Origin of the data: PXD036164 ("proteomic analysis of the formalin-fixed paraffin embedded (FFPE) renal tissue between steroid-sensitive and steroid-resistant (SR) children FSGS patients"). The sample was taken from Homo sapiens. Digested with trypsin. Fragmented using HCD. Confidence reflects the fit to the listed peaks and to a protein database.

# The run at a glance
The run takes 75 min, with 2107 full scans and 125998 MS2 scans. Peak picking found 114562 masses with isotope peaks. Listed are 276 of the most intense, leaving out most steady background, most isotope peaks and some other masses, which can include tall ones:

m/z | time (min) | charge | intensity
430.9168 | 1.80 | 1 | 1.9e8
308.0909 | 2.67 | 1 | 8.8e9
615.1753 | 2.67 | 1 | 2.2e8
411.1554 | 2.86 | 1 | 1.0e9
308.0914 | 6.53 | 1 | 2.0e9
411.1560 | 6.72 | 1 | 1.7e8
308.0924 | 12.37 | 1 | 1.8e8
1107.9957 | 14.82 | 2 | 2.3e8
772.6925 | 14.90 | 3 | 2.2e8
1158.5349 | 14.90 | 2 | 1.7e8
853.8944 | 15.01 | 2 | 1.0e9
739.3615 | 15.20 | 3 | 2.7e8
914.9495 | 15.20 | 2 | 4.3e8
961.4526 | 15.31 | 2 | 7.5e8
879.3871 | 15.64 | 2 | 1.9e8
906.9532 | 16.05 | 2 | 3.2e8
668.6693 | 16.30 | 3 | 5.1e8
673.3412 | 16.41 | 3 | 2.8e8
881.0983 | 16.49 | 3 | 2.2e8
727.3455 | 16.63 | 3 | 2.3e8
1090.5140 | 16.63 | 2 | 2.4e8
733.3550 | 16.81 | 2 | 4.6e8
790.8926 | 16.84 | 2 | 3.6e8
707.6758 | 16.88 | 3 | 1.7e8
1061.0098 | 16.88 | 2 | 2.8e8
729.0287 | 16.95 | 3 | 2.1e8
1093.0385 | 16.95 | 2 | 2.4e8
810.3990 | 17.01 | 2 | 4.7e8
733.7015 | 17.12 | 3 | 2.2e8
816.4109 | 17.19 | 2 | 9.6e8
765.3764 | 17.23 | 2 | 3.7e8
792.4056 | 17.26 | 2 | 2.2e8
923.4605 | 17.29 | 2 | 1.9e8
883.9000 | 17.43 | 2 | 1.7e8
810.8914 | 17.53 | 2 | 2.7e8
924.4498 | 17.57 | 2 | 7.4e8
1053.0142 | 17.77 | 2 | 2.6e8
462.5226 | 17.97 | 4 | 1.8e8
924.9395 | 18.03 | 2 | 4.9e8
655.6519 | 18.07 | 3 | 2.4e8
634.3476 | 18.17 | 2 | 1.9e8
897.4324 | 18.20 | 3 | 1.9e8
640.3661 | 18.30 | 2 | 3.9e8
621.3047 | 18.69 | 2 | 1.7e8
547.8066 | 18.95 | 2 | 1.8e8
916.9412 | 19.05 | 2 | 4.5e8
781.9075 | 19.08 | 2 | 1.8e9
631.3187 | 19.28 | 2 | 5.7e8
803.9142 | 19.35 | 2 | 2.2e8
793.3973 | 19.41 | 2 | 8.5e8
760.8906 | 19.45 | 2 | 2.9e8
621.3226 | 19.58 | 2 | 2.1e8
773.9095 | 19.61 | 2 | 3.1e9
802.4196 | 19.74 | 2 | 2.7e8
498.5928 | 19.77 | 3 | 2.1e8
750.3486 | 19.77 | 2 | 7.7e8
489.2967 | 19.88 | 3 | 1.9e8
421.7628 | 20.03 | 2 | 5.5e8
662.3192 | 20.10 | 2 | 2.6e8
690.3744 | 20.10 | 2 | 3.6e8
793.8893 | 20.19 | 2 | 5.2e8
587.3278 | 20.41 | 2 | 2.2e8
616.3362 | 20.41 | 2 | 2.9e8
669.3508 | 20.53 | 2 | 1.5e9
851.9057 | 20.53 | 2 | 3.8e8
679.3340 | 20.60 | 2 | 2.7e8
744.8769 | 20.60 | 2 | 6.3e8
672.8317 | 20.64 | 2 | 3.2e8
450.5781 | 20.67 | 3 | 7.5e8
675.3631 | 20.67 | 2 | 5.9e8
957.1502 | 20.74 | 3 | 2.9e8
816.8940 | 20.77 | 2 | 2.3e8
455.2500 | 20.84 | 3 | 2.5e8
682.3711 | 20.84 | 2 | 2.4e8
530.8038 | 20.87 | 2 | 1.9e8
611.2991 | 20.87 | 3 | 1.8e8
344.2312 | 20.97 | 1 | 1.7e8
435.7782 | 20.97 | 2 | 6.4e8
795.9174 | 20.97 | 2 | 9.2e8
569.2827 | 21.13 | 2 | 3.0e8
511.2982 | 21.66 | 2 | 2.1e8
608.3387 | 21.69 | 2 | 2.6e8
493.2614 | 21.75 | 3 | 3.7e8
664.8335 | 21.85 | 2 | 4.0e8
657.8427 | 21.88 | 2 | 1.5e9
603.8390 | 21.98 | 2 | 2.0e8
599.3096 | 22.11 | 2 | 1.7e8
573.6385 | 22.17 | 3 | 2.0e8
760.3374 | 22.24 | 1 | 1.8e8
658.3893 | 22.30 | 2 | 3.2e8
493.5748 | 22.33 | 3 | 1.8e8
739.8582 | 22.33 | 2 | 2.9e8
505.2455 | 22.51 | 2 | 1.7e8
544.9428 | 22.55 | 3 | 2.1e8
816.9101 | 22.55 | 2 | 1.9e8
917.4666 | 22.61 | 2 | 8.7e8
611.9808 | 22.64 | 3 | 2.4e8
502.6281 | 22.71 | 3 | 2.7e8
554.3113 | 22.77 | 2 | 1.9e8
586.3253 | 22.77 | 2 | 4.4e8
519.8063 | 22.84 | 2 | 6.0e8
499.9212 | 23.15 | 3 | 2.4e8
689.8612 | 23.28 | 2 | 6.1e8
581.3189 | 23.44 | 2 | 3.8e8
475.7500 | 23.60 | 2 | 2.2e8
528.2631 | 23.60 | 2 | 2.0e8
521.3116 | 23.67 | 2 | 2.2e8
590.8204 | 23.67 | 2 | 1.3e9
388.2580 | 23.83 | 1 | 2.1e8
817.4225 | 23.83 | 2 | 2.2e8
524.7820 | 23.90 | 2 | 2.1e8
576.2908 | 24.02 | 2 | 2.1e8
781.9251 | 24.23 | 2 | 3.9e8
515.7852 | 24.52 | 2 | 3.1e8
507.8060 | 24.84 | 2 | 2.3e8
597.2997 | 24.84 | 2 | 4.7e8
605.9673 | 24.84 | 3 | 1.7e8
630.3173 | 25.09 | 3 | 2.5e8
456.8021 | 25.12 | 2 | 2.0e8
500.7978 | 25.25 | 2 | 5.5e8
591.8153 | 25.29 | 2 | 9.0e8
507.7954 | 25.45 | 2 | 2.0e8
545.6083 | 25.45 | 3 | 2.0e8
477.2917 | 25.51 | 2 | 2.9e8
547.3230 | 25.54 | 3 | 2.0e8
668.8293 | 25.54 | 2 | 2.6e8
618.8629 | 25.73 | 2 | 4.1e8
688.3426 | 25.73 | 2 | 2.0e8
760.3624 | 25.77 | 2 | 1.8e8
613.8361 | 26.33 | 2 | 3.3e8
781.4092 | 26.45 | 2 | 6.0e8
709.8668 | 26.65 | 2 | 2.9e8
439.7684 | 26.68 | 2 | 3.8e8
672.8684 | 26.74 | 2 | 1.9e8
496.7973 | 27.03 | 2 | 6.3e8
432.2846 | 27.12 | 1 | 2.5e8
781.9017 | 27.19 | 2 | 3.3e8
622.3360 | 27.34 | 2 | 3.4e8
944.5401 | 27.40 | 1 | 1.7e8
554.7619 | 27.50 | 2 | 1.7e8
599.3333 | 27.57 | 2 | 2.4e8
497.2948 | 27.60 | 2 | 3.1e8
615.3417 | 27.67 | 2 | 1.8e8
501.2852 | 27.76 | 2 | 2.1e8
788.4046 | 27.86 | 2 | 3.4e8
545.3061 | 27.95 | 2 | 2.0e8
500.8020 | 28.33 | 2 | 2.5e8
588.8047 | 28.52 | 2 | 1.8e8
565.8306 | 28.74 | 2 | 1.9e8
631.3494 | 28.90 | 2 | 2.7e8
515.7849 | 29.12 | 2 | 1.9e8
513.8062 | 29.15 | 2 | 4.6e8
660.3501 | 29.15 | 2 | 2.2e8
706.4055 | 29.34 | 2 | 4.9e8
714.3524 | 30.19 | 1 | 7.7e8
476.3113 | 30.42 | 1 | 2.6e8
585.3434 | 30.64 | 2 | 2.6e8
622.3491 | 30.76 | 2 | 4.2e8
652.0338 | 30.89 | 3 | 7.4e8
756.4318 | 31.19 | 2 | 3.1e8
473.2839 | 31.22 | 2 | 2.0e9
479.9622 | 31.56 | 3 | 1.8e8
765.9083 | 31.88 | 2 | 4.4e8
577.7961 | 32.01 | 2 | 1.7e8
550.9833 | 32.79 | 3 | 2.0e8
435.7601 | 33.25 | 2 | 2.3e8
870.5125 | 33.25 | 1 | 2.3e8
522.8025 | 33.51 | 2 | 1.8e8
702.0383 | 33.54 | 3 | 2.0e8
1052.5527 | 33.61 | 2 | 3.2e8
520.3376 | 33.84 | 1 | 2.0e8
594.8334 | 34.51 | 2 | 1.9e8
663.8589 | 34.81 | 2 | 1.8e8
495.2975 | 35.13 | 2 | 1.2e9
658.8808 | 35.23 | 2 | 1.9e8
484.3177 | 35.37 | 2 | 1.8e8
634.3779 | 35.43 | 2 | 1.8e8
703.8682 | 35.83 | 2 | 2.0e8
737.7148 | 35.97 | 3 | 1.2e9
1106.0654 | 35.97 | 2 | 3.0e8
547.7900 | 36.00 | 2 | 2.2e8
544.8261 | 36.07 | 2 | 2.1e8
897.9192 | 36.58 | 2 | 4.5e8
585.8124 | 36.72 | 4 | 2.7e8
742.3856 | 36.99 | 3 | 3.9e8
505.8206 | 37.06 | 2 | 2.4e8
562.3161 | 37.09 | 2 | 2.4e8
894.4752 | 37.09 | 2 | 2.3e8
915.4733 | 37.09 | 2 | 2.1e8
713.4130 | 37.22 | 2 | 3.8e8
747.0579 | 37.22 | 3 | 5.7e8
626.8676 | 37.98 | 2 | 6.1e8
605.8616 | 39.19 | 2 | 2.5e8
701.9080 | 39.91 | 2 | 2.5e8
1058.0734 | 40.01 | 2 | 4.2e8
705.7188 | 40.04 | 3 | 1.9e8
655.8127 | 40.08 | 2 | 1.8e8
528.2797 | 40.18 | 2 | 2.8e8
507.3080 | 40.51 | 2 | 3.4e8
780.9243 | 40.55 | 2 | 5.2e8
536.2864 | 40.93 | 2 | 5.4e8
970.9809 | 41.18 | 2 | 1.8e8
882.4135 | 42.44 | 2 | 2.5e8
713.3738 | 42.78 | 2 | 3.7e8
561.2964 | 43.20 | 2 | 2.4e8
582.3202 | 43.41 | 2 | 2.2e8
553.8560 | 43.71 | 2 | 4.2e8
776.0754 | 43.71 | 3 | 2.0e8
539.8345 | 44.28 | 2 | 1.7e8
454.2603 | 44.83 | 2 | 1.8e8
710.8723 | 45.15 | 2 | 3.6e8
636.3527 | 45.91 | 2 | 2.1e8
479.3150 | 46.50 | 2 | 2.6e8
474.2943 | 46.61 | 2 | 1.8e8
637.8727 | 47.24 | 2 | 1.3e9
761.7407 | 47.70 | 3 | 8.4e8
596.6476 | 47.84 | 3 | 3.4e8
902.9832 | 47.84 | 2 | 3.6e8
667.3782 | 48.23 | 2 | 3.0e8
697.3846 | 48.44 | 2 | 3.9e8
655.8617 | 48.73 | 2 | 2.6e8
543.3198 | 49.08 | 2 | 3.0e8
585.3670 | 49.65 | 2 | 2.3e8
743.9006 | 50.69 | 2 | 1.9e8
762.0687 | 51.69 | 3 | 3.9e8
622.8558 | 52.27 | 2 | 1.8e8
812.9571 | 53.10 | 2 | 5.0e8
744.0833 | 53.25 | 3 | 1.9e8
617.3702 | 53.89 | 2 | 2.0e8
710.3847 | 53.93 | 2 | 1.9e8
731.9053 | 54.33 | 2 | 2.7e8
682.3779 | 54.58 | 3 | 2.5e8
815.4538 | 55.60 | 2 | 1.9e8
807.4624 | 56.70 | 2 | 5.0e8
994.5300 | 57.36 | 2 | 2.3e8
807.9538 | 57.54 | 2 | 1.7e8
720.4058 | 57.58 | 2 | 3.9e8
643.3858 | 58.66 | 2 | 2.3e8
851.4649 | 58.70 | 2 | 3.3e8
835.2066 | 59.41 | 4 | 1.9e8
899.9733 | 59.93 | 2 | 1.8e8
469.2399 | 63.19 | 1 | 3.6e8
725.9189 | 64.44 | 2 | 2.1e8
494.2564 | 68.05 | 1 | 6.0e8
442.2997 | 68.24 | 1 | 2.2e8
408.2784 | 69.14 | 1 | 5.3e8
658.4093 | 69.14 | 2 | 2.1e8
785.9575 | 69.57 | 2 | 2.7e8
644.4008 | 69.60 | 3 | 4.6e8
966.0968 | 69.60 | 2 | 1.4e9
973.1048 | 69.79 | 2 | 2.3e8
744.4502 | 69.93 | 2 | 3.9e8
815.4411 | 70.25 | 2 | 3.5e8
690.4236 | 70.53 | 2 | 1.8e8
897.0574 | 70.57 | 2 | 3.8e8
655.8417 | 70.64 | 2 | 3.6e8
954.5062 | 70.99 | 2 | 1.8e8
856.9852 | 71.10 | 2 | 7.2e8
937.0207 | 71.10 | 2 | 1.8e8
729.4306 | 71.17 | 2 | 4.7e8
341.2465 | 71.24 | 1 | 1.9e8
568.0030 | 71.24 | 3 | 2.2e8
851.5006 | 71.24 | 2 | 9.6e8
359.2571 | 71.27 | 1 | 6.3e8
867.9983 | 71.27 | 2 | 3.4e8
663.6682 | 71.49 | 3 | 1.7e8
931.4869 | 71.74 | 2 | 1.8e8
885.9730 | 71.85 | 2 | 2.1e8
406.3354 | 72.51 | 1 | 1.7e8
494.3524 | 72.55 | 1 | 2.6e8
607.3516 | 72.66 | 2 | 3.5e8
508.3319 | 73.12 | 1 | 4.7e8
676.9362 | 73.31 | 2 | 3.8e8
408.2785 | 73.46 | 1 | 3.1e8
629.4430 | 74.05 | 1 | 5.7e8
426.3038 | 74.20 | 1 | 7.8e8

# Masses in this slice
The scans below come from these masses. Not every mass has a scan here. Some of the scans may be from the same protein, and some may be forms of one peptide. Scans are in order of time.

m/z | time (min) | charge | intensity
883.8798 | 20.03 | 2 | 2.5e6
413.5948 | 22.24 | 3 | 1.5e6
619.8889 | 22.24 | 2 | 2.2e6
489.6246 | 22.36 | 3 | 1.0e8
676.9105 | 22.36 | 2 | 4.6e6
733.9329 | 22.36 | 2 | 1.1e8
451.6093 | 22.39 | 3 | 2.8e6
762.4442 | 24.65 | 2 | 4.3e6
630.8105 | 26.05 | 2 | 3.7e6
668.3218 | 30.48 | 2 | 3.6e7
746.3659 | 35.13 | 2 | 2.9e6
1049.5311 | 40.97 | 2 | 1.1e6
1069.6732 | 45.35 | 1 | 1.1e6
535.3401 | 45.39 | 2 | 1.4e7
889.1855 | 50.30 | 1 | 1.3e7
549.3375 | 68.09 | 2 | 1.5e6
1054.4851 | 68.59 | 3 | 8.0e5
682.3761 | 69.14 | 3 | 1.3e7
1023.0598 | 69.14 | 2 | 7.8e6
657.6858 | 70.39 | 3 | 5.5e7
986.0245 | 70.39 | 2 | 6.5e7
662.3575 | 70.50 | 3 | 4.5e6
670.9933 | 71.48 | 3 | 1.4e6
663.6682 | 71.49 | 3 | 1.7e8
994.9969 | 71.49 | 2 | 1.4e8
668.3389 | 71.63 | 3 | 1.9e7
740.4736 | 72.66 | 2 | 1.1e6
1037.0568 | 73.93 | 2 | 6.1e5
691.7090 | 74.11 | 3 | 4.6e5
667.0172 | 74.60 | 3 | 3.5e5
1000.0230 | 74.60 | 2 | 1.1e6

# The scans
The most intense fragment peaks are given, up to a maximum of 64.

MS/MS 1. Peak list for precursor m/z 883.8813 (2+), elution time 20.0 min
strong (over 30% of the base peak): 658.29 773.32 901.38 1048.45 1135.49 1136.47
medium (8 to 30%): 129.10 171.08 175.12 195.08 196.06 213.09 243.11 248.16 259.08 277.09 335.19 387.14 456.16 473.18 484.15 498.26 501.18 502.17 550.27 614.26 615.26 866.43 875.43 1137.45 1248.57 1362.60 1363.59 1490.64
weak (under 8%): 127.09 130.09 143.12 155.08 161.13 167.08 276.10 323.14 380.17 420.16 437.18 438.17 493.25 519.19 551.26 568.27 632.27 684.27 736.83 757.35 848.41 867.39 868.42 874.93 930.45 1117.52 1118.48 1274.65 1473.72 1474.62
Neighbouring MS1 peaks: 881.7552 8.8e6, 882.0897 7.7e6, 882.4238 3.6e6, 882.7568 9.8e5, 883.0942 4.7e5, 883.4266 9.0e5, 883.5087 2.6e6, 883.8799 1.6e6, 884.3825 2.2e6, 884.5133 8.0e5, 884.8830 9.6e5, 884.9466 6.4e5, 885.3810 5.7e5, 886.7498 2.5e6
Peak annotations: 658.29 y5 | 773.32 y6 +D | 901.38 y7 +Q | 1048.45 y8 +F | 1135.49 y9 +S | 1248.57 y10 +L | 1362.60 y11 +N | 1490.64 y12 +Q | 277.09 b2 +EM[Oxidation] | 519.19 b4 +QN | 632.27 b5 +L | 129.10 y1-H2O | 130.09 y1-NH3 | 736.83 y12-H2O^2+ | 213.09 b2-CH4SO | 259.08 b2-H2O | 387.14 b3-H2O | 501.18 b4-H2O | 502.17 b4-NH3 | 568.27 b5-CH4SO | 614.26 b5-H2O | 615.26 b5-NH3 | 243.11 internal-QN | 276.10 internal-M[Oxidation]Q
First choice: EM[Oxidation]QNLSFQDC[Propionamide]YSSK
Chance of being right: 0.70
Source protein: Enoyl-CoA hydratase, mitochondrial (ECHS1, P30084), if the peptide is right

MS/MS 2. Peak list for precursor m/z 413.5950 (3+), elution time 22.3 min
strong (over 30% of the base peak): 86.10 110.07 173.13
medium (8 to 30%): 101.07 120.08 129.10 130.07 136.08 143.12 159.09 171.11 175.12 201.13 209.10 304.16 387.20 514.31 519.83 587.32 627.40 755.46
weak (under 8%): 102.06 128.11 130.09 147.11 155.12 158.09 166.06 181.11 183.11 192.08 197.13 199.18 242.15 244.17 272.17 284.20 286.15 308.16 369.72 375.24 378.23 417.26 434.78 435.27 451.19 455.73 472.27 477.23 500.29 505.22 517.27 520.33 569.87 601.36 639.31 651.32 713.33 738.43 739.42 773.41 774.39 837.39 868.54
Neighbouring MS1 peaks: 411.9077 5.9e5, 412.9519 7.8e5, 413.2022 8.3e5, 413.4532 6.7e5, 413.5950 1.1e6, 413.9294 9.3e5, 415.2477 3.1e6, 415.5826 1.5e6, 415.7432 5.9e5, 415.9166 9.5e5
Peak annotations: 147.11 y1 +K | 244.17 y2 +P | 514.31 y4 +NR | 627.40 y5 +L | 755.46 y6 +Q | 378.23 y6^2+ | 868.54 y7 +I | 434.78 y7^2+ | 519.83 y9^2+ +GL | 201.13 b2 +TV | 129.10 y1-H2O | 130.09 y1-NH3 | 738.43 y6-NH3 | 369.72 y6-NH3^2+ | 183.11 b2-H2O | 173.13 a2 | 143.12 internal-GL-CO | 171.11 internal-GL | 242.15 internal-IQ | 284.20 internal-GLI | 86.10 immonium L/I | 101.07 immonium Q
First choice: TVGLIQLNRPK
Chance of being right: 0.99
Source protein: Enoyl-CoA hydratase, mitochondrial (ECHS1, P30084)

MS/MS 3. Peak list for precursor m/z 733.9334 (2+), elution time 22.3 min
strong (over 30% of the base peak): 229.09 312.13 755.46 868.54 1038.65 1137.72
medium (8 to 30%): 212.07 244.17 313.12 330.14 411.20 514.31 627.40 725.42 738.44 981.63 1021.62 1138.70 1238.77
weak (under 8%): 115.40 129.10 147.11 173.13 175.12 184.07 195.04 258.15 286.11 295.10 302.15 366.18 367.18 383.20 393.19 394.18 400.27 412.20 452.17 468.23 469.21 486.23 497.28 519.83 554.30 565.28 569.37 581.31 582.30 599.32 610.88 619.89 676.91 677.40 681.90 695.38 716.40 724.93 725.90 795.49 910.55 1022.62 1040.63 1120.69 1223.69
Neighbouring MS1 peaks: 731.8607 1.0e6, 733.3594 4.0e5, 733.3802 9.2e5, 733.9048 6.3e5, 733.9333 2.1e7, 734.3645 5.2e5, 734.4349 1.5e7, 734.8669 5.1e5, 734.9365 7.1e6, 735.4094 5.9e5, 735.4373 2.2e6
Against scan 2, the neutral mass is about 228.09 Da heavier. Shared peaks include scan 2's y1, y2, y4, y5, y6, y7 and y9^2+.
Peak annotations: 147.11 y1 +K | 244.17 y2 +P | 400.27 y3 +R | 514.31 y4 +N | 627.40 y5 +L | 755.46 y6 +Q | 868.54 y7 +I | 981.63 y8 +L | 1038.65 y9 +G | 519.83 y9^2+ | 1137.72 y10 +V | 569.37 y10^2+ | 1238.77 y11 +T | 619.89 y11^2+ | 676.91 y12^2+ +N | 229.09 b2 +NN | 330.14 b3 +T | 486.23 b5 +VG | 599.32 b6 +L | 1223.69 b11 | 129.10 y1-H2O | 497.28 y4-NH3 | 738.44 y6-NH3 | 1021.62 y9-NH3 | 1120.69 y10-NH3 | 610.88 y11-H2O^2+ | 212.07 b2-NH3 | 312.13 b3-H2O | 313.12 b3-NH3 | 411.20 b4-H2O | 469.21 b5-NH3 | 581.31 b6-H2O | 582.30 b6-NH3 | 695.38 b7-NH3 | 302.15 a3 | 724.93 p-H2O^2+ | 725.42 p-NH3^2+ | 258.15 internal-TVG
First choice: NNTVGLIQLNRPK
Chance of being right: 0.99
Source protein: Enoyl-CoA hydratase, mitochondrial (ECHS1, P30084)

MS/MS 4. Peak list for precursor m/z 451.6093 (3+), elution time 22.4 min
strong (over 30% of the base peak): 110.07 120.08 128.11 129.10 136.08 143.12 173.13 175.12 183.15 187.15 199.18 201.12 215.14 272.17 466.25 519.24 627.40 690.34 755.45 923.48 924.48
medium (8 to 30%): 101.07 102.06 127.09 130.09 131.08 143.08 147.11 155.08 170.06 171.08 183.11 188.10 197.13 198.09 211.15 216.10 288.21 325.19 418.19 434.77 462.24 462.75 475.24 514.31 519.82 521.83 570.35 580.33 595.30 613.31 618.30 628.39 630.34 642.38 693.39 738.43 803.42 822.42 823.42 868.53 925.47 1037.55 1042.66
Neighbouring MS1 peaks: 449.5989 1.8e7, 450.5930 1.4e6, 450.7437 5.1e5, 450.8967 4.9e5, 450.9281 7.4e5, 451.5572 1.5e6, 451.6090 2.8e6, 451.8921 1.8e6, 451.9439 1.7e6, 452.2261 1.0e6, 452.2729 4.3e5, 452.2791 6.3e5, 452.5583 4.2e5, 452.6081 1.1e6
Against scan 2, this peptide measures about 114.04 Da heavier. The peaks in common include that scan's y1, y4, y5, y6, y7, y7^2+ and y9^2+.
Peak annotations: 147.11 y1 +K | 514.31 y4 +NRP | 627.40 y5 +L | 755.45 y6 +Q | 868.53 y7 +I | 434.77 y7^2+ | 519.82 y9^2+ +GL | 216.10 b2 +NT | 129.10 y1-H2O | 130.09 y1-NH3 | 738.43 y6-NH3 | 198.09 b2-H2O | 188.10 a2 | 101.07 immonium Q
First choice: NTVGLIQLNRPK
Chance of being right: 0.99
Source protein: Enoyl-CoA hydratase, mitochondrial (ECHS1, P30084)

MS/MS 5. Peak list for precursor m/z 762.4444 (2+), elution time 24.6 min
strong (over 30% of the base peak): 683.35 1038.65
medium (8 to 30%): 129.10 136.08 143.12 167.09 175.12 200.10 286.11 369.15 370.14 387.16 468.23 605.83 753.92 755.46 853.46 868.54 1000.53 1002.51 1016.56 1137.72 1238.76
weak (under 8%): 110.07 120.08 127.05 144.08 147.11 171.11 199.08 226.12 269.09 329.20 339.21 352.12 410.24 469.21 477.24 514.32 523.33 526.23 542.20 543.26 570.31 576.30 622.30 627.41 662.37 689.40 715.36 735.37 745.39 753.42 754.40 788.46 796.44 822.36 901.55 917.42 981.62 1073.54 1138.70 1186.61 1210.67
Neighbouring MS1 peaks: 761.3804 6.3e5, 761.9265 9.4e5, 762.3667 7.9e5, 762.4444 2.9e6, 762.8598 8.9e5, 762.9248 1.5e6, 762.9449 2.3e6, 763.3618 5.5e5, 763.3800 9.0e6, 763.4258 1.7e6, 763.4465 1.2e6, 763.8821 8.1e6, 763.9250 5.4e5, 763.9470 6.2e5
Relative to scan 3, the neutral mass is about 57.02 Da heavier. The peaks in common include scan 3's y1, y5, y6, y7, y8, y9, y10 and y11. Shifted by that mass: scan 3's b2 to 286.11, b3 to 387.16, b5 to 543.26.
Peak annotations: 147.11 y1 +K | 627.41 y5 | 755.46 y6 +Q | 868.54 y7 +I | 981.62 y8 +L | 1038.65 y9 +G | 1137.72 y10 +V | 1238.76 y11 +T | 286.11 b2 +[Carbamidomethyl]-NN | 387.16 b3 +T | 543.26 b5 +VG | 129.10 y1-H2O | 269.09 b2-NH3 | 369.15 b3-H2O | 370.14 b3-NH3 | 468.23 b4-H2O | 469.21 b4-NH3 | 526.23 b5-NH3 | 144.08 a1 | 753.42 p-H2O^2+ | 753.92 p-NH3^2+
First choice: [Carbamidomethyl]-NNTVGLIQLNRPK
Chance of being right: 0.60
Source protein: Enoyl-CoA hydratase, mitochondrial (ECHS1, P30084), if the peptide is right

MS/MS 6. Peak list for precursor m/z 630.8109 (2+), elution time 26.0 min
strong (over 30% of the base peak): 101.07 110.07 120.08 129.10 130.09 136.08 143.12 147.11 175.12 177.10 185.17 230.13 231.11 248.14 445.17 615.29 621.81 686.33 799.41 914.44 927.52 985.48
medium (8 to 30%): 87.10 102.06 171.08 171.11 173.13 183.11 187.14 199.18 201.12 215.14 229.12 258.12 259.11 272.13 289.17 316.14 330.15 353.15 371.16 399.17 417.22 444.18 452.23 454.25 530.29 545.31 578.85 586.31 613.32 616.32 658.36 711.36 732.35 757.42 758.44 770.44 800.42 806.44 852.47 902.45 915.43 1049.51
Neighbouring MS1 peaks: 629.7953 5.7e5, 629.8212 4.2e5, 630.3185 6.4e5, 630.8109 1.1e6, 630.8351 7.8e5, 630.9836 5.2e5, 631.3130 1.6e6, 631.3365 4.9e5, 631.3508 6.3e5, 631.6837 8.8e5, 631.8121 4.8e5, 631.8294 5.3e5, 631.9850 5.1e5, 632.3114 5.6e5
Peak annotations: 175.12 y1 +R | 452.23 y3 +NY | 615.29 y4 +Y | 686.33 y5 +A | 799.41 y6 +I | 914.44 y7 +D | 985.48 y8 +A | 258.12 b2-H2O | 259.11 b2-NH3 | 330.15 b3-NH3 | 445.17 b4-NH3 | 101.07 a1 | 248.14 a2 | 621.81 p-H2O^2+ | 201.12 internal-DI-CO | 229.12 internal-DI | 120.08 immonium F | 136.08 immonium Y
First choice: QFADIAYNYR
Chance of being right: 0.99
Source protein: Phenylalanine-4-hydroxylase (PAH, P00439)

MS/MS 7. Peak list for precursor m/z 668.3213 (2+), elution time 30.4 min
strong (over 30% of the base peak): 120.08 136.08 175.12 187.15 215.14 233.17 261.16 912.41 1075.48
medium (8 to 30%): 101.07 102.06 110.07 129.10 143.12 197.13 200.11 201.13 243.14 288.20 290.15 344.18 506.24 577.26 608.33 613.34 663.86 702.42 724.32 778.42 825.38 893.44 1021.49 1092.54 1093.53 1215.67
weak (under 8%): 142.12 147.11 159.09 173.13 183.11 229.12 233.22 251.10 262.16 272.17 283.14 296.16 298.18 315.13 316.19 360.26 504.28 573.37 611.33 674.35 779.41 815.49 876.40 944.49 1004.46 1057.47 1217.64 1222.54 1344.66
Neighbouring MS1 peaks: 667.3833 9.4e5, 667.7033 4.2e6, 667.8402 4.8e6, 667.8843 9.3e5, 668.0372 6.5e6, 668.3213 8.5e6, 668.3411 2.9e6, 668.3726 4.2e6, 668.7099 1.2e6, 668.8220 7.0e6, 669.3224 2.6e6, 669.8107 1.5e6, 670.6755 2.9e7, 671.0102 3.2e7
Peak annotations: 175.12 y1 +R | 290.15 y2 +D | 577.26 y5 +ATD | 724.32 y6 +F | 825.38 y7 +T | 912.41 y8 +S | 1075.48 y9 +Y | 1222.54 y10 +F | 261.16 b2 +LF | 1057.47 y9-H2O | 233.17 a2 | 120.08 immonium F | 136.08 immonium Y
First choice: LFYSTFATDDR
Chance of being right: 0.99
Source protein: Enoyl-CoA hydratase, mitochondrial (ECHS1, P30084)

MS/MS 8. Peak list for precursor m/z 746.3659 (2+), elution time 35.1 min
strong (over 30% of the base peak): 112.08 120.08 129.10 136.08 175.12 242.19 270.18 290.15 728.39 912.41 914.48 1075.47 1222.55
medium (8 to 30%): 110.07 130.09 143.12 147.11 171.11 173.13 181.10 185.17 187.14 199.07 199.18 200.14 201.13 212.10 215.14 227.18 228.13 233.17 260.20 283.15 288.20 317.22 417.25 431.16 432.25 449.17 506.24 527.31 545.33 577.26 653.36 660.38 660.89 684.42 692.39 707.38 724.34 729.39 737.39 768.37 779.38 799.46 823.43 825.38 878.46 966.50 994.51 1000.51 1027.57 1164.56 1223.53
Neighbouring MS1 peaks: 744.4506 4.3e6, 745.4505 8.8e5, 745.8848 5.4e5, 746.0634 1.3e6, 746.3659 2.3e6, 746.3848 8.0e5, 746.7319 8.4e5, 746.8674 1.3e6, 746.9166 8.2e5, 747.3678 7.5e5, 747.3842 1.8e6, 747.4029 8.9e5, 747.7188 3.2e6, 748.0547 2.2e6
Relative to scan 7, this peptide measures about 156.09 Da heavier. The peaks in common include that scan's y1, y2, y5, y6, y7, y8, y9 and y10. Shifted by that mass: that scan's b2 to 417.25 (b3 here).
Peak annotations: 175.12 y1 +R | 290.15 y2 +D | 577.26 y5 +ATD | 724.34 y6 +F | 825.38 y7 +T | 912.41 y8 +S | 1075.47 y9 +Y | 1222.55 y10 +F | 270.18 b2 +K[Formyl]L | 417.25 b3 +F | 129.10 a1 | 242.19 a2 | 120.08 immonium F | 136.08 immonium Y
First choice: K[Formyl]LFYSTFATDDR
Chance of being right: 0.80
Source protein: Enoyl-CoA hydratase, mitochondrial (ECHS1, P30084), if the peptide is right

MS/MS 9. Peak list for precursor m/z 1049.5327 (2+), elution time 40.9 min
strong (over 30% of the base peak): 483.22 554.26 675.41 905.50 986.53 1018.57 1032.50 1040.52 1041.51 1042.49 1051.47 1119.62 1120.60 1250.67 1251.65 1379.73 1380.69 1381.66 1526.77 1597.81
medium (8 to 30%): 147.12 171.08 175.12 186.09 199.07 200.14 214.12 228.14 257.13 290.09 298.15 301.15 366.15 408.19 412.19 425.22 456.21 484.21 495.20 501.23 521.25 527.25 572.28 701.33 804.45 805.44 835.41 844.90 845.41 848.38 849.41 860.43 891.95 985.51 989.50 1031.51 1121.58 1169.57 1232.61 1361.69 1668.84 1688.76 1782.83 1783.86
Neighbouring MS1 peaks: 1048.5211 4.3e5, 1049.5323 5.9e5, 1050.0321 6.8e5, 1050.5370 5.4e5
Peak annotations: 147.12 y1 +K | 675.41 y6 | 804.45 y7 +E | 905.50 y8 +T | 1018.57 y9 +L | 1119.62 y10 +T | 1250.67 y11 +M | 1379.73 y12 +E | 1526.77 y13 +F | 1597.81 y14 +A | 1668.84 y15 +A | 891.95 y16^2+ +N | 501.23 b5 | 848.38 b8 +AFE | 1361.69 y12-H2O | 199.07 b2-H2O | 483.22 b5-H2O | 484.21 b5-NH3 | 554.26 b6-H2O | 701.33 b7-H2O | 1040.52 p-H2O^2+ | 186.09 internal-NA | 214.12 internal-VN | 301.15 internal-SVN
First choice: ESVNAAFEMTLTEGSK[Methyl]LEK
Chance of being right: 0.60
Also possible: ESVNAAFEMTLTEGSKLE[Methyl]K, 0.20
The site of the modification is ambiguous.
Source protein: Enoyl-CoA hydratase, mitochondrial (ECHS1, P30084)

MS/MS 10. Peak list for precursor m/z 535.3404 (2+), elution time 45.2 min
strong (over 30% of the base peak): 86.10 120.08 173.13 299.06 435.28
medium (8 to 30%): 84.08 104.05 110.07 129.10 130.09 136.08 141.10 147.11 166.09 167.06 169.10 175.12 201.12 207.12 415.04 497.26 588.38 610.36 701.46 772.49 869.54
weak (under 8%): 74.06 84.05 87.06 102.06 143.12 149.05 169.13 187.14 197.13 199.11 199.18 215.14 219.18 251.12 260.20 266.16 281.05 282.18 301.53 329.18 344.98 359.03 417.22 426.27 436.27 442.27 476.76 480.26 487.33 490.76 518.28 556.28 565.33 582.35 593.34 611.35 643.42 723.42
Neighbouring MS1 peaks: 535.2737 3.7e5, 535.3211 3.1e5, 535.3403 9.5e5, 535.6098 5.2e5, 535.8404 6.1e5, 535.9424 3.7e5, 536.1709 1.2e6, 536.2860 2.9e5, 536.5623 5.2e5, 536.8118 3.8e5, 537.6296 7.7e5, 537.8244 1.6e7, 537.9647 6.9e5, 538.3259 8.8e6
Peak annotations: 147.11 y1 +K | 260.20 y2 +I | 487.33 y4 +NI | 588.38 y5 +T | 701.46 y6 +L | 772.49 y7 +A | 869.54 y8 +P | 435.28 y8^2+ | 201.12 b2 +SL | 129.10 y1-H2O | 130.09 y1-NH3 | 426.27 y8-H2O^2+ | 565.33 b6-H2O | 173.13 a2 | 141.10 internal-PA-CO | 169.10 internal-PA | 187.14 internal-LT-CO | 197.13 internal-LT-H2O | 215.14 internal-LT | 282.18 internal-LPA | 329.18 internal-LTN | 442.27 internal-LTNI | 610.36 internal-PALTNI | 74.06 immonium T | 84.08 immonium K-NH3 | 86.10 immonium L/I | 87.06 immonium N
First choice: SLPALTNIIK
Chance of being right: 0.99
Source protein: Phenylalanine-4-hydroxylase (PAH, P00439)

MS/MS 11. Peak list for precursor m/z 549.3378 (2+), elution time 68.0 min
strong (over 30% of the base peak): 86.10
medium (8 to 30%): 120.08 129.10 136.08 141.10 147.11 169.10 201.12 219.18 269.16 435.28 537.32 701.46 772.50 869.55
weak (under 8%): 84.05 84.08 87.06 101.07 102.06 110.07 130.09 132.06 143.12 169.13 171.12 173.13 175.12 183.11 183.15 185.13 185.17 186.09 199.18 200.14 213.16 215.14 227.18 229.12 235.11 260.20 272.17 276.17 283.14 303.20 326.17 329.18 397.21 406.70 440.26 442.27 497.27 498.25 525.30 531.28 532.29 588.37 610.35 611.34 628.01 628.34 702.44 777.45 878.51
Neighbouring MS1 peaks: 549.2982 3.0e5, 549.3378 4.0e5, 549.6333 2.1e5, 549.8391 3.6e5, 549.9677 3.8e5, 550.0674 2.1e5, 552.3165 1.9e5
Against scan 10, the neutral mass is about 27.99 Da heavier. Shared peaks include that scan's y1, y2, y6, y7, y8 and y8^2+. Moved by the same mass: that scan's b2 to 229.12.
Peak annotations: 147.11 y1 +K | 260.20 y2 +I | 588.37 y5 +TNI | 701.46 y6 +L | 772.50 y7 +A | 869.55 y8 +P | 435.28 y8^2+ | 229.12 b2 +[Formyl]-SL | 326.17 b3 +P | 397.21 b4 +A | 611.34 b6 +LT | 129.10 y1-H2O | 130.09 y1-NH3 | 201.12 a2 | 141.10 internal-PA-CO | 169.10 internal-PA | 199.18 internal-II-CO | 215.14 internal-LT | 227.18 internal-II | 329.18 internal-LTN | 497.27 internal-PALTN | 84.08 immonium K-NH3 | 86.10 immonium L/I | 87.06 immonium N
First choice: [Formyl]-SLPALTNIIK
Chance of being right: 0.90
Source protein: Phenylalanine-4-hydroxylase (PAH, P00439)

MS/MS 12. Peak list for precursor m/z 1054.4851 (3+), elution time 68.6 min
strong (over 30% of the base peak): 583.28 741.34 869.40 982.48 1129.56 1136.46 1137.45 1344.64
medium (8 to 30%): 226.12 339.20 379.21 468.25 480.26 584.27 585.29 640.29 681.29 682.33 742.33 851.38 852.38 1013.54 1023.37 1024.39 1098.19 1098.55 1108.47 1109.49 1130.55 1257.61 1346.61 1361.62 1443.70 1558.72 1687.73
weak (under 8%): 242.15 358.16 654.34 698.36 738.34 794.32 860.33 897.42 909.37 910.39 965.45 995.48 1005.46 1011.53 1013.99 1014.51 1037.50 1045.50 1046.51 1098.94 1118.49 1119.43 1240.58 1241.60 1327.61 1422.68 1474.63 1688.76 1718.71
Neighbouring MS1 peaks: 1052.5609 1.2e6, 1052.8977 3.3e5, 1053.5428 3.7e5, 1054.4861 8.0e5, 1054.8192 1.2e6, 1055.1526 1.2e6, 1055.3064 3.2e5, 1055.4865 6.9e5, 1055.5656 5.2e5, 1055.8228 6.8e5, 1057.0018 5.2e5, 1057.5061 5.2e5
Peak annotations: 379.21 y3 +GFR | 480.26 y4 +T | 640.29 y5 +C[Carbamidomethyl] | 741.34 y6 +T | 869.40 y7 +Q | 982.48 y8 +L | 1129.56 y9 +F | 1257.61 y10 +Q | 1344.64 y11 +S | 1443.70 y12 +V | 1558.72 y13 +D | 1023.37 b8 | 1136.46 b9 +I | 681.29 b11^2+ +PQ | 1474.63 b12 +L | 1718.71 b14 +ED | 851.38 y7-H2O | 852.38 y7-NH3 | 965.45 y8-NH3 | 1240.58 y10-NH3 | 1327.61 y11-NH3 | 1119.43 b9-NH3 | 226.12 internal-PQ | 242.15 internal-QL | 339.20 internal-IPQ | 358.16 internal-LED | 468.25 internal-PQLE | 583.28 internal-PQLED
First choice: YC[Carbamidomethyl]GFHEDNIPQLEDVSQFLQTC[Carbamidomethyl]TGFR
Chance of being right: 0.99
Source protein: Phenylalanine-4-hydroxylase (PAH, P00439)

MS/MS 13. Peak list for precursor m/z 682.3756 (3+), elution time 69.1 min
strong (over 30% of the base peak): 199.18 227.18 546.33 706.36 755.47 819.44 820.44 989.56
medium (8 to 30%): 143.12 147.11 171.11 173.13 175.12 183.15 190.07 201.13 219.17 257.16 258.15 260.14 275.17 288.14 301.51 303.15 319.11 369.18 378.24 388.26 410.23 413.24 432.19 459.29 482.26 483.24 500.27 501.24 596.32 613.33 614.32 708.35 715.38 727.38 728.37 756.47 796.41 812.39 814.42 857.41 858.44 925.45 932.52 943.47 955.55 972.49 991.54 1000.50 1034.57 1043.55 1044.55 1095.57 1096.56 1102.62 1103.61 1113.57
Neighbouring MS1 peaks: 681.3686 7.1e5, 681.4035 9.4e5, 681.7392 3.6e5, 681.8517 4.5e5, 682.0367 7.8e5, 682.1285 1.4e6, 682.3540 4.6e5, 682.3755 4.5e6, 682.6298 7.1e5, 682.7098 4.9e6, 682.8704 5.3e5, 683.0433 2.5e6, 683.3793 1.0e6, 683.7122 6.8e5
Peak annotations: 147.11 y1 +K | 275.17 y2 +Q | 459.29 y4 +AL | 546.33 y5 +S | 706.36 y6 +C[Carbamidomethyl] | 819.44 y7 +L | 410.23 y7^2+ | 932.52 y8 +I | 989.56 y9 +G | 1102.62 y10 +I | 227.18 b2 +IL | 413.24 b4 +AD | 500.27 b5 +S | 814.42 b8 +INS | 943.47 b9 +E | 1113.57 b11 +IG | 257.16 y2-H2O | 258.15 y2-NH3 | 482.26 b5-H2O | 796.41 b8-H2O | 925.45 b9-H2O | 1095.57 b11-H2O | 1096.56 b11-NH3 | 199.18 a2 | 143.12 internal-IG-CO | 171.11 internal-IG | 173.13 internal-SI-CO | 201.13 internal-SI | 319.11 internal-C[Carbamidomethyl]SA | 432.19 internal-LC[Carbamidomethyl]SA
First choice: ILADSINSEIGILC[Carbamidomethyl]SALQK
Chance of being right: 0.99
Source protein: Phenylalanine-4-hydroxylase (PAH, P00439)

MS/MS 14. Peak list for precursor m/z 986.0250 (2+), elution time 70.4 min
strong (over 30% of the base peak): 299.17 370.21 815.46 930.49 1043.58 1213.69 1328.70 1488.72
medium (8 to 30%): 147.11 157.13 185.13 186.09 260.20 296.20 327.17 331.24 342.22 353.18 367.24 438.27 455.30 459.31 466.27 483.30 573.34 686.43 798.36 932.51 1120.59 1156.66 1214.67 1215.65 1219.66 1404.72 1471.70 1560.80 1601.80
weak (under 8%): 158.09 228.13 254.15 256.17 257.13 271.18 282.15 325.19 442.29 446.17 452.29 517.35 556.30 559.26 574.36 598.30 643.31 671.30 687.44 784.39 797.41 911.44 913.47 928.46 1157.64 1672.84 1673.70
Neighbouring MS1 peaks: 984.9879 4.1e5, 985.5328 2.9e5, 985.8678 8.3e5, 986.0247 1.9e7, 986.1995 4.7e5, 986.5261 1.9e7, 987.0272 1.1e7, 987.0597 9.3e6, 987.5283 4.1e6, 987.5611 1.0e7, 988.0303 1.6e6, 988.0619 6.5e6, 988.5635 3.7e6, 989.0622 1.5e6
Peak annotations: 147.11 y1 +K | 260.20 y2 +L | 331.24 y3 +A | 573.34 y5 +NQ | 686.43 y6 +L | 815.46 y7 +E | 930.49 y8 +D | 1043.58 y9 +I | 1156.66 y10 +L | 1213.69 y11 +G | 185.13 b2 +AL | 299.17 b3 +N | 370.21 b4 +A | 483.30 b5 +L | 928.46 b9 | 913.47 y8-NH3 | 1471.70 y13-NH3 | 282.15 b3-NH3 | 353.18 b4-NH3 | 466.27 b5-NH3 | 911.44 b9-NH3 | 157.13 a2 | 271.18 a3 | 342.22 a4 | 455.30 a5 | 158.09 internal-NA-CO | 186.09 internal-NA | 228.13 internal-LN | 446.17 internal-LC[Carbamidomethyl]DG
First choice: ALNALC[Carbamidomethyl]DGLIDELNQALK
Chance of being right: 0.99
Source protein: Enoyl-CoA hydratase, mitochondrial (ECHS1, P30084)

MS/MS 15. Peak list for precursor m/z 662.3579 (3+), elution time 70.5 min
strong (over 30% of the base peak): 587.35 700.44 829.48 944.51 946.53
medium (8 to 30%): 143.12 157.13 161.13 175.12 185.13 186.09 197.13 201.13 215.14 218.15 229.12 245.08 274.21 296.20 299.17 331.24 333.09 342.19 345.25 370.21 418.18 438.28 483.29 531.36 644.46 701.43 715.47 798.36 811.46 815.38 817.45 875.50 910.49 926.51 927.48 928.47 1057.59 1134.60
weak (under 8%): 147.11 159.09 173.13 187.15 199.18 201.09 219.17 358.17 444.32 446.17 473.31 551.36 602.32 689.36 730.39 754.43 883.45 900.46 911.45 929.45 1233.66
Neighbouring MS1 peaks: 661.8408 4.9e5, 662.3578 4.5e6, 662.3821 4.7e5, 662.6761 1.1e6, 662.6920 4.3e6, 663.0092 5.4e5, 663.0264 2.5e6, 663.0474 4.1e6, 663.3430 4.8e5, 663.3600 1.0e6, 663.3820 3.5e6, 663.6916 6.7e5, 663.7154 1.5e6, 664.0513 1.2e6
Peak annotations: -
First choice: unknown

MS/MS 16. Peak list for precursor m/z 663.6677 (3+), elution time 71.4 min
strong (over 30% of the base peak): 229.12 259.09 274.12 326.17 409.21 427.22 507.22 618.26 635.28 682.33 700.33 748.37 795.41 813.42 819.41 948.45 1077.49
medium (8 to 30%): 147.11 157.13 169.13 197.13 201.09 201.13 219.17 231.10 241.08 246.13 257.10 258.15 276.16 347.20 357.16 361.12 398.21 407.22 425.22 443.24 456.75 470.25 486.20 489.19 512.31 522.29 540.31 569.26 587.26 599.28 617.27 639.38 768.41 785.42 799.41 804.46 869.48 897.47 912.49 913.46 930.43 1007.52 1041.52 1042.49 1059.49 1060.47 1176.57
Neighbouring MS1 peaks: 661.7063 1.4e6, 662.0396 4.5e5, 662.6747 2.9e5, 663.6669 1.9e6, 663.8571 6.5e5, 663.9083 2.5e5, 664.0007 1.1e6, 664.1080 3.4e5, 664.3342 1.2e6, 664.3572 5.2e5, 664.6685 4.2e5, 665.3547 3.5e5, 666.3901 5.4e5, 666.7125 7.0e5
Peak annotations: 147.11 y1 +K | 276.16 y2 +E | 347.20 y3 +A | 507.22 y4 +C[Carbamidomethyl] | 635.28 y5 +Q | 748.37 y6 +I | 819.41 y7 +A | 948.45 y8 +E | 1077.49 y9 +E | 1176.57 y10 +V | 274.12 b2 +IC[Carbamidomethyl] | 470.25 b4 +PV | 599.28 b5 +E | 700.33 b6 +T | 813.42 b7 +L | 912.49 b8 +V | 1041.52 b9 +E | 258.15 y2-H2O | 617.27 y5-H2O | 618.26 y5-NH3 | 930.43 y8-H2O | 1059.49 y9-H2O | 1060.47 y9-NH3 | 682.33 b6-H2O | 795.41 b7-H2O | 246.13 a2 | 785.42 a7 | 169.13 internal-PV-CO | 197.13 internal-PV | 201.09 internal-EA | 229.12 internal-VE | 241.08 internal-EE-H2O | 259.09 internal-EE | 326.17 internal-PVE | 361.12 internal-C[Carbamidomethyl]AE | 427.22 internal-PVET | 486.20 internal-C[Carbamidomethyl]PVE | 540.31 internal-PVETL
First choice: IC[Carbamidomethyl]PVETLVEEAIQC[Carbamidomethyl]AEK
Chance of being right: 0.99
Source protein: Enoyl-CoA hydratase, mitochondrial (ECHS1, P30084)

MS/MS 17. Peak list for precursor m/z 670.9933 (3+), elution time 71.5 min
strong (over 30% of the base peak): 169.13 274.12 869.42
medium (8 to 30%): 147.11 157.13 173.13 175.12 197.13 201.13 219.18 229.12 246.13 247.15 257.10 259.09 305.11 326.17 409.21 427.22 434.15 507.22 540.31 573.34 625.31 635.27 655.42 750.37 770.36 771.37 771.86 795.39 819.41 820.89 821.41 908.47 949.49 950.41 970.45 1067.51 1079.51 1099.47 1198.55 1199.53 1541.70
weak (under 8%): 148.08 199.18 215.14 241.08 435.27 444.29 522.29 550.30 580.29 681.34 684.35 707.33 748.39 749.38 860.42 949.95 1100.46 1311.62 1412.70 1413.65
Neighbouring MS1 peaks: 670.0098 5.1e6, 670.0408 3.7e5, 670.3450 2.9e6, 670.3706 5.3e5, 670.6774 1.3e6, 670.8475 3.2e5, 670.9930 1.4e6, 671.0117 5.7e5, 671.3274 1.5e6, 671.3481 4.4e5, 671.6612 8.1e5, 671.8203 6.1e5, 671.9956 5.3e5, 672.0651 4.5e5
Relative to scan 16, this peptide measures about 21.98 Da heavier. Recurring here: scan 16's b2, y1, y4, y5 and y7. Shifted by that mass: scan 16's y9 to 1099.47, y10 to 1198.55.
Peak annotations: 147.11 y1 +K | 507.22 y4 +C[Carbamidomethyl]AE | 635.27 y5 +Q | 819.41 y7 +AI | 1099.47 y9 +E[Cation:Na]E | 1198.55 y10 +V | 1311.62 y11 +L | 1541.70 y13 +ET | 771.37 y13^2+ | 820.89 y14^2+ +V | 869.42 y15^2+ +P | 274.12 b2 +IC[Carbamidomethyl] | 860.42 y15-H2O^2+ | 246.13 a2 | 326.17 internal-PVE | 427.22 internal-PVET | 540.31 internal-PVETL
First choice: IC[Carbamidomethyl]PVETLVEEAIQC[Carbamidomethyl]AEK with a sodium ion in place of a proton (+21.982 Da); the site is not settled
Chance of being right: 0.90
Source protein: Enoyl-CoA hydratase, mitochondrial (ECHS1, P30084)

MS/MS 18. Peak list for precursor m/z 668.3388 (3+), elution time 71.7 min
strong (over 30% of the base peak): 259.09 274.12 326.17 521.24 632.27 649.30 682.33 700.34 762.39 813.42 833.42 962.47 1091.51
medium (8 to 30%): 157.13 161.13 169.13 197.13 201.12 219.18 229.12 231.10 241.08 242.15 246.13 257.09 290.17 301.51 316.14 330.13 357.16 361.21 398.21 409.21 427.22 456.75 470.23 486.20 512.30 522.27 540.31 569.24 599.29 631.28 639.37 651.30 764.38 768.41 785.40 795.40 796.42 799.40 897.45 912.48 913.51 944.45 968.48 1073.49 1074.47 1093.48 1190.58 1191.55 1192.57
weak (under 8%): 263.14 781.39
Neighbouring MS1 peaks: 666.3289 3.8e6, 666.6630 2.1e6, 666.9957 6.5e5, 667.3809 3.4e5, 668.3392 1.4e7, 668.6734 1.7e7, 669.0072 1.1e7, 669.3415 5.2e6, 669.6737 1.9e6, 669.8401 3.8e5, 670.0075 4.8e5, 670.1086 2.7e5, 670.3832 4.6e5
Against scan 16, the neutral mass is about 14.01 Da heavier. The peaks in common include that scan's b2, b5, b6, b7 and b8. Shifted by that mass: scan 16's y1 to 161.13, y2 to 290.17, y3 to 361.21, y4 to 521.24, y5 to 649.30.
Peak annotations: 161.13 y1 +K[Methyl] | 290.17 y2 +E | 361.21 y3 +A | 521.24 y4 +C[Carbamidomethyl] | 649.30 y5 +Q | 762.39 y6 +I | 833.42 y7 +A | 962.47 y8 +E | 1091.51 y9 +E | 1190.58 y10 +V | 274.12 b2 +IC[Carbamidomethyl] | 599.29 b5 +PVE | 700.34 b6 +T | 813.42 b7 +L | 912.48 b8 +V | 632.27 y5-NH3 | 316.14 y5-H2O^2+ | 944.45 y8-H2O | 1073.49 y9-H2O | 1074.47 y9-NH3 | 682.33 b6-H2O | 795.40 b7-H2O | 246.13 a2 | 169.13 internal-PV-CO | 197.13 internal-PV | 201.12 internal-VE-CO | 229.12 internal-VE | 231.10 internal-ET | 242.15 internal-IQ | 259.09 internal-EE | 326.17 internal-PVE | 330.13 internal-EEA | 357.16 internal-C[Carbamidomethyl]PV | 540.31 internal-PVETL
First choice: IC[Carbamidomethyl]PVETLVEEAIQC[Carbamidomethyl]AEK[Methyl]
Chance of being right: 0.80
Also possible: IC[Carbamidomethyl]PVETLVEEAIQC[Carbamidomethyl]AE[Methyl]K, 0.10
The site of the modification is ambiguous.
Source protein: Enoyl-CoA hydratase, mitochondrial (ECHS1, P30084)

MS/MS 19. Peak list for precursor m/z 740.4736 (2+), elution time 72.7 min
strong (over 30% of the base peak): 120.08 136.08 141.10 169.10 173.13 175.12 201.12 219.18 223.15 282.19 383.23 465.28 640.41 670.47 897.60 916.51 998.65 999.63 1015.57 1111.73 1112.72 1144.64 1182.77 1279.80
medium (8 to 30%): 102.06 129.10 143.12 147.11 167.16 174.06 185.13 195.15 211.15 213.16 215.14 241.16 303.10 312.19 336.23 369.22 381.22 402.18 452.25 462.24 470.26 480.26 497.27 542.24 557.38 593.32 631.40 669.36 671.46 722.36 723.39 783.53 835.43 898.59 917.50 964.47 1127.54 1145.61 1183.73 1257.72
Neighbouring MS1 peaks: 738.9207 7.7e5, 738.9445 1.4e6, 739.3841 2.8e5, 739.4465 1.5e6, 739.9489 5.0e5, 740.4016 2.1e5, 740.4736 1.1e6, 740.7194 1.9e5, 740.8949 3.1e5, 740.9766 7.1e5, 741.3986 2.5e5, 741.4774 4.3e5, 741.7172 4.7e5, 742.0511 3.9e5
Relative to scan 10, this peptide measures about 410.27 Da heavier. Shared peaks include scan 10's b2. Moved by the same mass: scan 10's y1 to 557.38 (y4 here), y2 to 670.47 (y5 here), y4 to 897.60 (y7 here), y5 to 998.65 (y8 here), y6 to 1111.73 (y9 here).
Peak annotations: 175.12 y1 +R | 557.38 y4 +K[Formyl]IL | 670.47 y5 +I | 783.53 y6 +I | 897.60 y7 +N | 998.65 y8 +T | 1111.73 y9 +L | 1182.77 y10 +A | 1279.80 y11 +P | 640.41 y11^2+ | 201.12 b2 +SL | 369.22 b4 +PA | 631.40 y11-H2O^2+ | 173.13 a2
First choice: SLPALTNIIK[Formyl]ILR
Chance of being right: 0.90
Source protein: Phenylalanine-4-hydroxylase (PAH, P00439)

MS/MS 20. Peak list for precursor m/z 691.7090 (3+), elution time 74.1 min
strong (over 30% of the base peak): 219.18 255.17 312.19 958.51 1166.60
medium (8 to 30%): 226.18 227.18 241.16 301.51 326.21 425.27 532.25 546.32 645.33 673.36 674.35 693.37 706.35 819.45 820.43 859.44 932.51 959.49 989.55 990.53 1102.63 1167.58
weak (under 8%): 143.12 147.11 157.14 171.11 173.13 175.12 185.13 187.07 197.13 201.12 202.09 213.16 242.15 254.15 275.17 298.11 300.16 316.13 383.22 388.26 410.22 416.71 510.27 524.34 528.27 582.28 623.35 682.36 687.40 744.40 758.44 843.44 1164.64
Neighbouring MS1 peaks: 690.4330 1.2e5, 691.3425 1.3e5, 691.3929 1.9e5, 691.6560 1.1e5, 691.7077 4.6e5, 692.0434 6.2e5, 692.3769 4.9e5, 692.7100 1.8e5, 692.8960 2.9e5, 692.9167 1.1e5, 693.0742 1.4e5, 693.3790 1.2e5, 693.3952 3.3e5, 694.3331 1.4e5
Relative to scan 13, this peptide measures about 28.00 Da heavier. Recurring here: scan 13's y1, y2, y5, y6, y7, y8, y9 and y10. Shifted by that mass: scan 13's b2 to 255.17, b5 to 528.27.
Peak annotations: 147.11 y1 +K | 275.17 y2 +Q | 388.26 y3 +L | 546.32 y5 +SA | 706.35 y6 +C[Carbamidomethyl] | 819.45 y7 +L | 410.22 y7^2+ | 932.51 y8 +I | 989.55 y9 +G | 1102.63 y10 +I | 255.17 b2 +[Formyl]-IL | 326.21 b3 +A | 528.27 b5 +DS | 510.27 b5-H2O | 623.35 b6-H2O | 227.18 a2
First choice: [Formyl]-ILADSINSEIGILC[Carbamidomethyl]SALQK
Chance of being right: 0.85
Source protein: Phenylalanine-4-hydroxylase (PAH, P00439)

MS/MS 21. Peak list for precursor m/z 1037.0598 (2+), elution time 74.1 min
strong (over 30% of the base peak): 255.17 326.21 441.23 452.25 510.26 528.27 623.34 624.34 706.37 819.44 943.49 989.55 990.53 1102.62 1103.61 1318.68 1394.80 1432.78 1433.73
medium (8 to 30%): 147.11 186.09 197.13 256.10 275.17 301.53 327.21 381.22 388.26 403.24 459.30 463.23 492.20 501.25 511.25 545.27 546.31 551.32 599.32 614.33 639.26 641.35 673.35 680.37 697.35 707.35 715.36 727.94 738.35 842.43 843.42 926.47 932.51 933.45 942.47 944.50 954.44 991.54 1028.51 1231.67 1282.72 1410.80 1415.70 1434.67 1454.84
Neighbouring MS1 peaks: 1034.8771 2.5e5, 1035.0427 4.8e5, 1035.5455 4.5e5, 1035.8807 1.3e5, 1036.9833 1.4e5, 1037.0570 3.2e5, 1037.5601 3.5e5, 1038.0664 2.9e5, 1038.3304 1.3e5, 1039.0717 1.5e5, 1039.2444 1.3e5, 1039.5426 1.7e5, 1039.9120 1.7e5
The same neutral mass as scan 20, at another charge and at about the same time. The peaks in common include scan 20's y2, y3, y5, y6, y7, y8, y9 and y10.
Peak annotations: 147.11 y1 +K | 275.17 y2 +Q | 388.26 y3 +L | 459.30 y4 +A | 546.31 y5 +S | 706.37 y6 +C[Carbamidomethyl] | 819.44 y7 +L | 932.51 y8 +I | 989.55 y9 +G | 1102.62 y10 +I | 1231.67 y11 +E | 1318.68 y12 +S | 255.17 b2 +[Formyl]-IL | 326.21 b3 +A | 441.23 b4 +D | 528.27 b5 +S | 641.35 b6 +I | 842.43 b8 +NS | 1415.70 y13-NH3 | 510.26 b5-H2O | 623.34 b6-H2O | 738.35 b7-NH3 | 954.44 b9-NH3
First choice: [Formyl]-ILADSINSEIGILC[Carbamidomethyl]SALQK
Chance of being right: 0.90
Source protein: Phenylalanine-4-hydroxylase (PAH, P00439)

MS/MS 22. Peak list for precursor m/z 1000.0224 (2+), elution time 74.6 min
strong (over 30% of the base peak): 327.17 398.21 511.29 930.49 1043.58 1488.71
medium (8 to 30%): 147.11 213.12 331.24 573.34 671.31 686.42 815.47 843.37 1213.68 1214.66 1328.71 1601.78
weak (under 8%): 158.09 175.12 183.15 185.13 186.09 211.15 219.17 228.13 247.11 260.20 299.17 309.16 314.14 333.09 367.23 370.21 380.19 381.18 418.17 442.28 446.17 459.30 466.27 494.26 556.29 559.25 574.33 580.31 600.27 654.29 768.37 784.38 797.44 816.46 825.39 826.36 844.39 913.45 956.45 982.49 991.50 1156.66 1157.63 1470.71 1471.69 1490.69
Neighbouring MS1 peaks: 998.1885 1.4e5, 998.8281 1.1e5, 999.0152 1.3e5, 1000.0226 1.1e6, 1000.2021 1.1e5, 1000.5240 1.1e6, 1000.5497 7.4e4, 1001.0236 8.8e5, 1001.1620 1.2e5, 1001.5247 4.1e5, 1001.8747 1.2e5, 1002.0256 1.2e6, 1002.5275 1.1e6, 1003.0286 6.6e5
Compared with scan 14, this peptide measures about 27.99 Da heavier. Recurring here: scan 14's y3, y5, y6, y7, y8, y9, y10 and y11. Moved by the same mass: that scan's b2 to 213.12, b3 to 327.17, b4 to 398.21, b5 to 511.29, b9 to 956.45.
Peak annotations: 147.11 y1 +K | 260.20 y2 +L | 331.24 y3 +A | 573.34 y5 +NQ | 686.42 y6 +L | 815.47 y7 +E | 930.49 y8 +D | 1043.58 y9 +I | 1156.66 y10 +L | 1213.68 y11 +G | 1328.71 y12 +D | 213.12 b2 +[Formyl]-AL | 327.17 b3 +N | 398.21 b4 +A | 511.29 b5 +L | 671.31 b6 +C[Carbamidomethyl] | 843.37 b8 +DG | 956.45 b9 +L | 309.16 b3-H2O | 380.19 b4-H2O | 381.18 b4-NH3 | 494.26 b5-NH3 | 654.29 b6-NH3 | 185.13 a2 | 299.17 a3 | 370.21 a4 | 991.50 p-NH3^2+ | 158.09 internal-NA-CO | 186.09 internal-NA | 228.13 internal-LN | 333.09 internal-C[Carbamidomethyl]DG | 446.17 internal-LC[Carbamidomethyl]DG
First choice: [Formyl]-ALNALC[Carbamidomethyl]DGLIDELNQALK
Chance of being right: 0.85
Source protein: Enoyl-CoA hydratase, mitochondrial (ECHS1, P30084)

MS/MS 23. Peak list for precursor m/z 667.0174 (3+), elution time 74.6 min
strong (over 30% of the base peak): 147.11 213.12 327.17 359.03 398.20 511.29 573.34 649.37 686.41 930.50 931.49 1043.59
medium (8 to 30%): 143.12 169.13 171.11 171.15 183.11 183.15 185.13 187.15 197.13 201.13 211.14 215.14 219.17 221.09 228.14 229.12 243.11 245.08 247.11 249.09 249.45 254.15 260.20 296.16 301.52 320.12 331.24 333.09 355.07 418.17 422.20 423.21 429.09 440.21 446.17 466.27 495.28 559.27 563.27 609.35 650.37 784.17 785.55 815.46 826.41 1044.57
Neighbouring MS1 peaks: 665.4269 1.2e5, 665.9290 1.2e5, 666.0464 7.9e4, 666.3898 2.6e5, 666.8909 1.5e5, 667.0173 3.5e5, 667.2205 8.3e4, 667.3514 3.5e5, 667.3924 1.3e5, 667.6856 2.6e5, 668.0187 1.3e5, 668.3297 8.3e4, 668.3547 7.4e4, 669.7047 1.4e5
Same neutral mass as scan 22, at another charge and at about the same time. Shared peaks include scan 22's y1, y2, y3, y5, y6, y7, y8 and y9.
Peak annotations: 147.11 y1 +K | 260.20 y2 +L | 331.24 y3 +A | 573.34 y5 +NQ | 686.41 y6 +L | 815.46 y7 +E | 930.50 y8 +D | 1043.59 y9 +I | 213.12 b2 +[Formyl]-AL | 327.17 b3 +N | 398.20 b4 +A | 511.29 b5 +L | 185.13 a2 | 143.12 internal-GL-CO | 171.11 internal-GL | 201.13 internal-ID-CO | 229.12 internal-ID | 243.11 internal-NQ | 245.08 internal-DE | 333.09 internal-C[Carbamidomethyl]DG | 446.17 internal-LC[Carbamidomethyl]DG
First choice: [Formyl]-ALNALC[Carbamidomethyl]DGLIDELNQALK
Chance of being right: 0.90
Source protein: Enoyl-CoA hydratase, mitochondrial (ECHS1, P30084)

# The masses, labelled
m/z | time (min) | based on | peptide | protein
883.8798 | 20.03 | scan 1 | EM[Oxidation]QNLSFQDC[Propionamide]YSSK (uncertain) | ECHS1, if the peptide is right
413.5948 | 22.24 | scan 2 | TVGLIQLNRPK | ECHS1
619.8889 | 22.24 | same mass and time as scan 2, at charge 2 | TVGLIQLNRPK | ECHS1
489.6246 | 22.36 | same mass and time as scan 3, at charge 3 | NNTVGLIQLNRPK | ECHS1
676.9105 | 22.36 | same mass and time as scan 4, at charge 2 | NTVGLIQLNRPK | ECHS1
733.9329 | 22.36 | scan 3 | NNTVGLIQLNRPK | ECHS1
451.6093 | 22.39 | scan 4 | NTVGLIQLNRPK | ECHS1
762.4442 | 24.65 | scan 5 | [Carbamidomethyl]-NNTVGLIQLNRPK (uncertain) | ECHS1, if the peptide is right
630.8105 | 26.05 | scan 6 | QFADIAYNYR | PAH
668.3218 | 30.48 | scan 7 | LFYSTFATDDR | ECHS1
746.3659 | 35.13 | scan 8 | K[Formyl]LFYSTFATDDR (uncertain) | ECHS1, if the peptide is right
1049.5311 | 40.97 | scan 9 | ESVNAAFEMTLTEGSK[Methyl]LEK (site uncertain) | ECHS1
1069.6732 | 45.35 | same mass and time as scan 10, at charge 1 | SLPALTNIIK | PAH
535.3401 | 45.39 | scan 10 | SLPALTNIIK | PAH
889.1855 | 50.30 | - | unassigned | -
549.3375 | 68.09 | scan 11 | [Formyl]-SLPALTNIIK | PAH
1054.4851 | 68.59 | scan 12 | YC[Carbamidomethyl]GFHEDNIPQLEDVSQFLQTC[Carbamidomethyl]TGFR | PAH
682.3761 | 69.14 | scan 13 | ILADSINSEIGILC[Carbamidomethyl]SALQK | PAH
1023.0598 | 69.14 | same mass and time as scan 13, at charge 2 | ILADSINSEIGILC[Carbamidomethyl]SALQK | PAH
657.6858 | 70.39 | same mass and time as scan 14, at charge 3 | ALNALC[Carbamidomethyl]DGLIDELNQALK | ECHS1
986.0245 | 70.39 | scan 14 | ALNALC[Carbamidomethyl]DGLIDELNQALK | ECHS1
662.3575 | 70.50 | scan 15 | unassigned | -
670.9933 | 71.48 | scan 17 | IC[Carbamidomethyl]PVETLVEEAIQC[Carbamidomethyl]AEK plus a sodium ion in place of a proton (+21.982 Da), site not determined | ECHS1
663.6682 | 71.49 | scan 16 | IC[Carbamidomethyl]PVETLVEEAIQC[Carbamidomethyl]AEK | ECHS1
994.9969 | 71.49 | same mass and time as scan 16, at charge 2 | IC[Carbamidomethyl]PVETLVEEAIQC[Carbamidomethyl]AEK | ECHS1
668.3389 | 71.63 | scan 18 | IC[Carbamidomethyl]PVETLVEEAIQC[Carbamidomethyl]AEK[Methyl] (site uncertain) | ECHS1
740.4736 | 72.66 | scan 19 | SLPALTNIIK[Formyl]ILR | PAH
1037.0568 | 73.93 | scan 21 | [Formyl]-ILADSINSEIGILC[Carbamidomethyl]SALQK | PAH
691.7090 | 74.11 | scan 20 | [Formyl]-ILADSINSEIGILC[Carbamidomethyl]SALQK | PAH
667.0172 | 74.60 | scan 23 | [Formyl]-ALNALC[Carbamidomethyl]DGLIDELNQALK | ECHS1
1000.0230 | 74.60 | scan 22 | [Formyl]-ALNALC[Carbamidomethyl]DGLIDELNQALK | ECHS1

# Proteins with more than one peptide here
- Scans 2, 3, 4, 7, 9, 14, 16, 17, 18, 22 and 23: 7 peptides of Enoyl-CoA hydratase, mitochondrial (ECHS1, P30084). These scans cover residues 44-74, 212-228, 242-260 and 262-272 of its 290 residues. Scans 1, 5 and 8 may belong here too.
- Scans 6, 10, 11, 12, 13, 19, 20 and 21: 5 peptides of Phenylalanine-4-hydroxylase (PAH, P00439). These scans cover residues 87-99, 160-169, 216-241 and 432-450 of its 452 residues.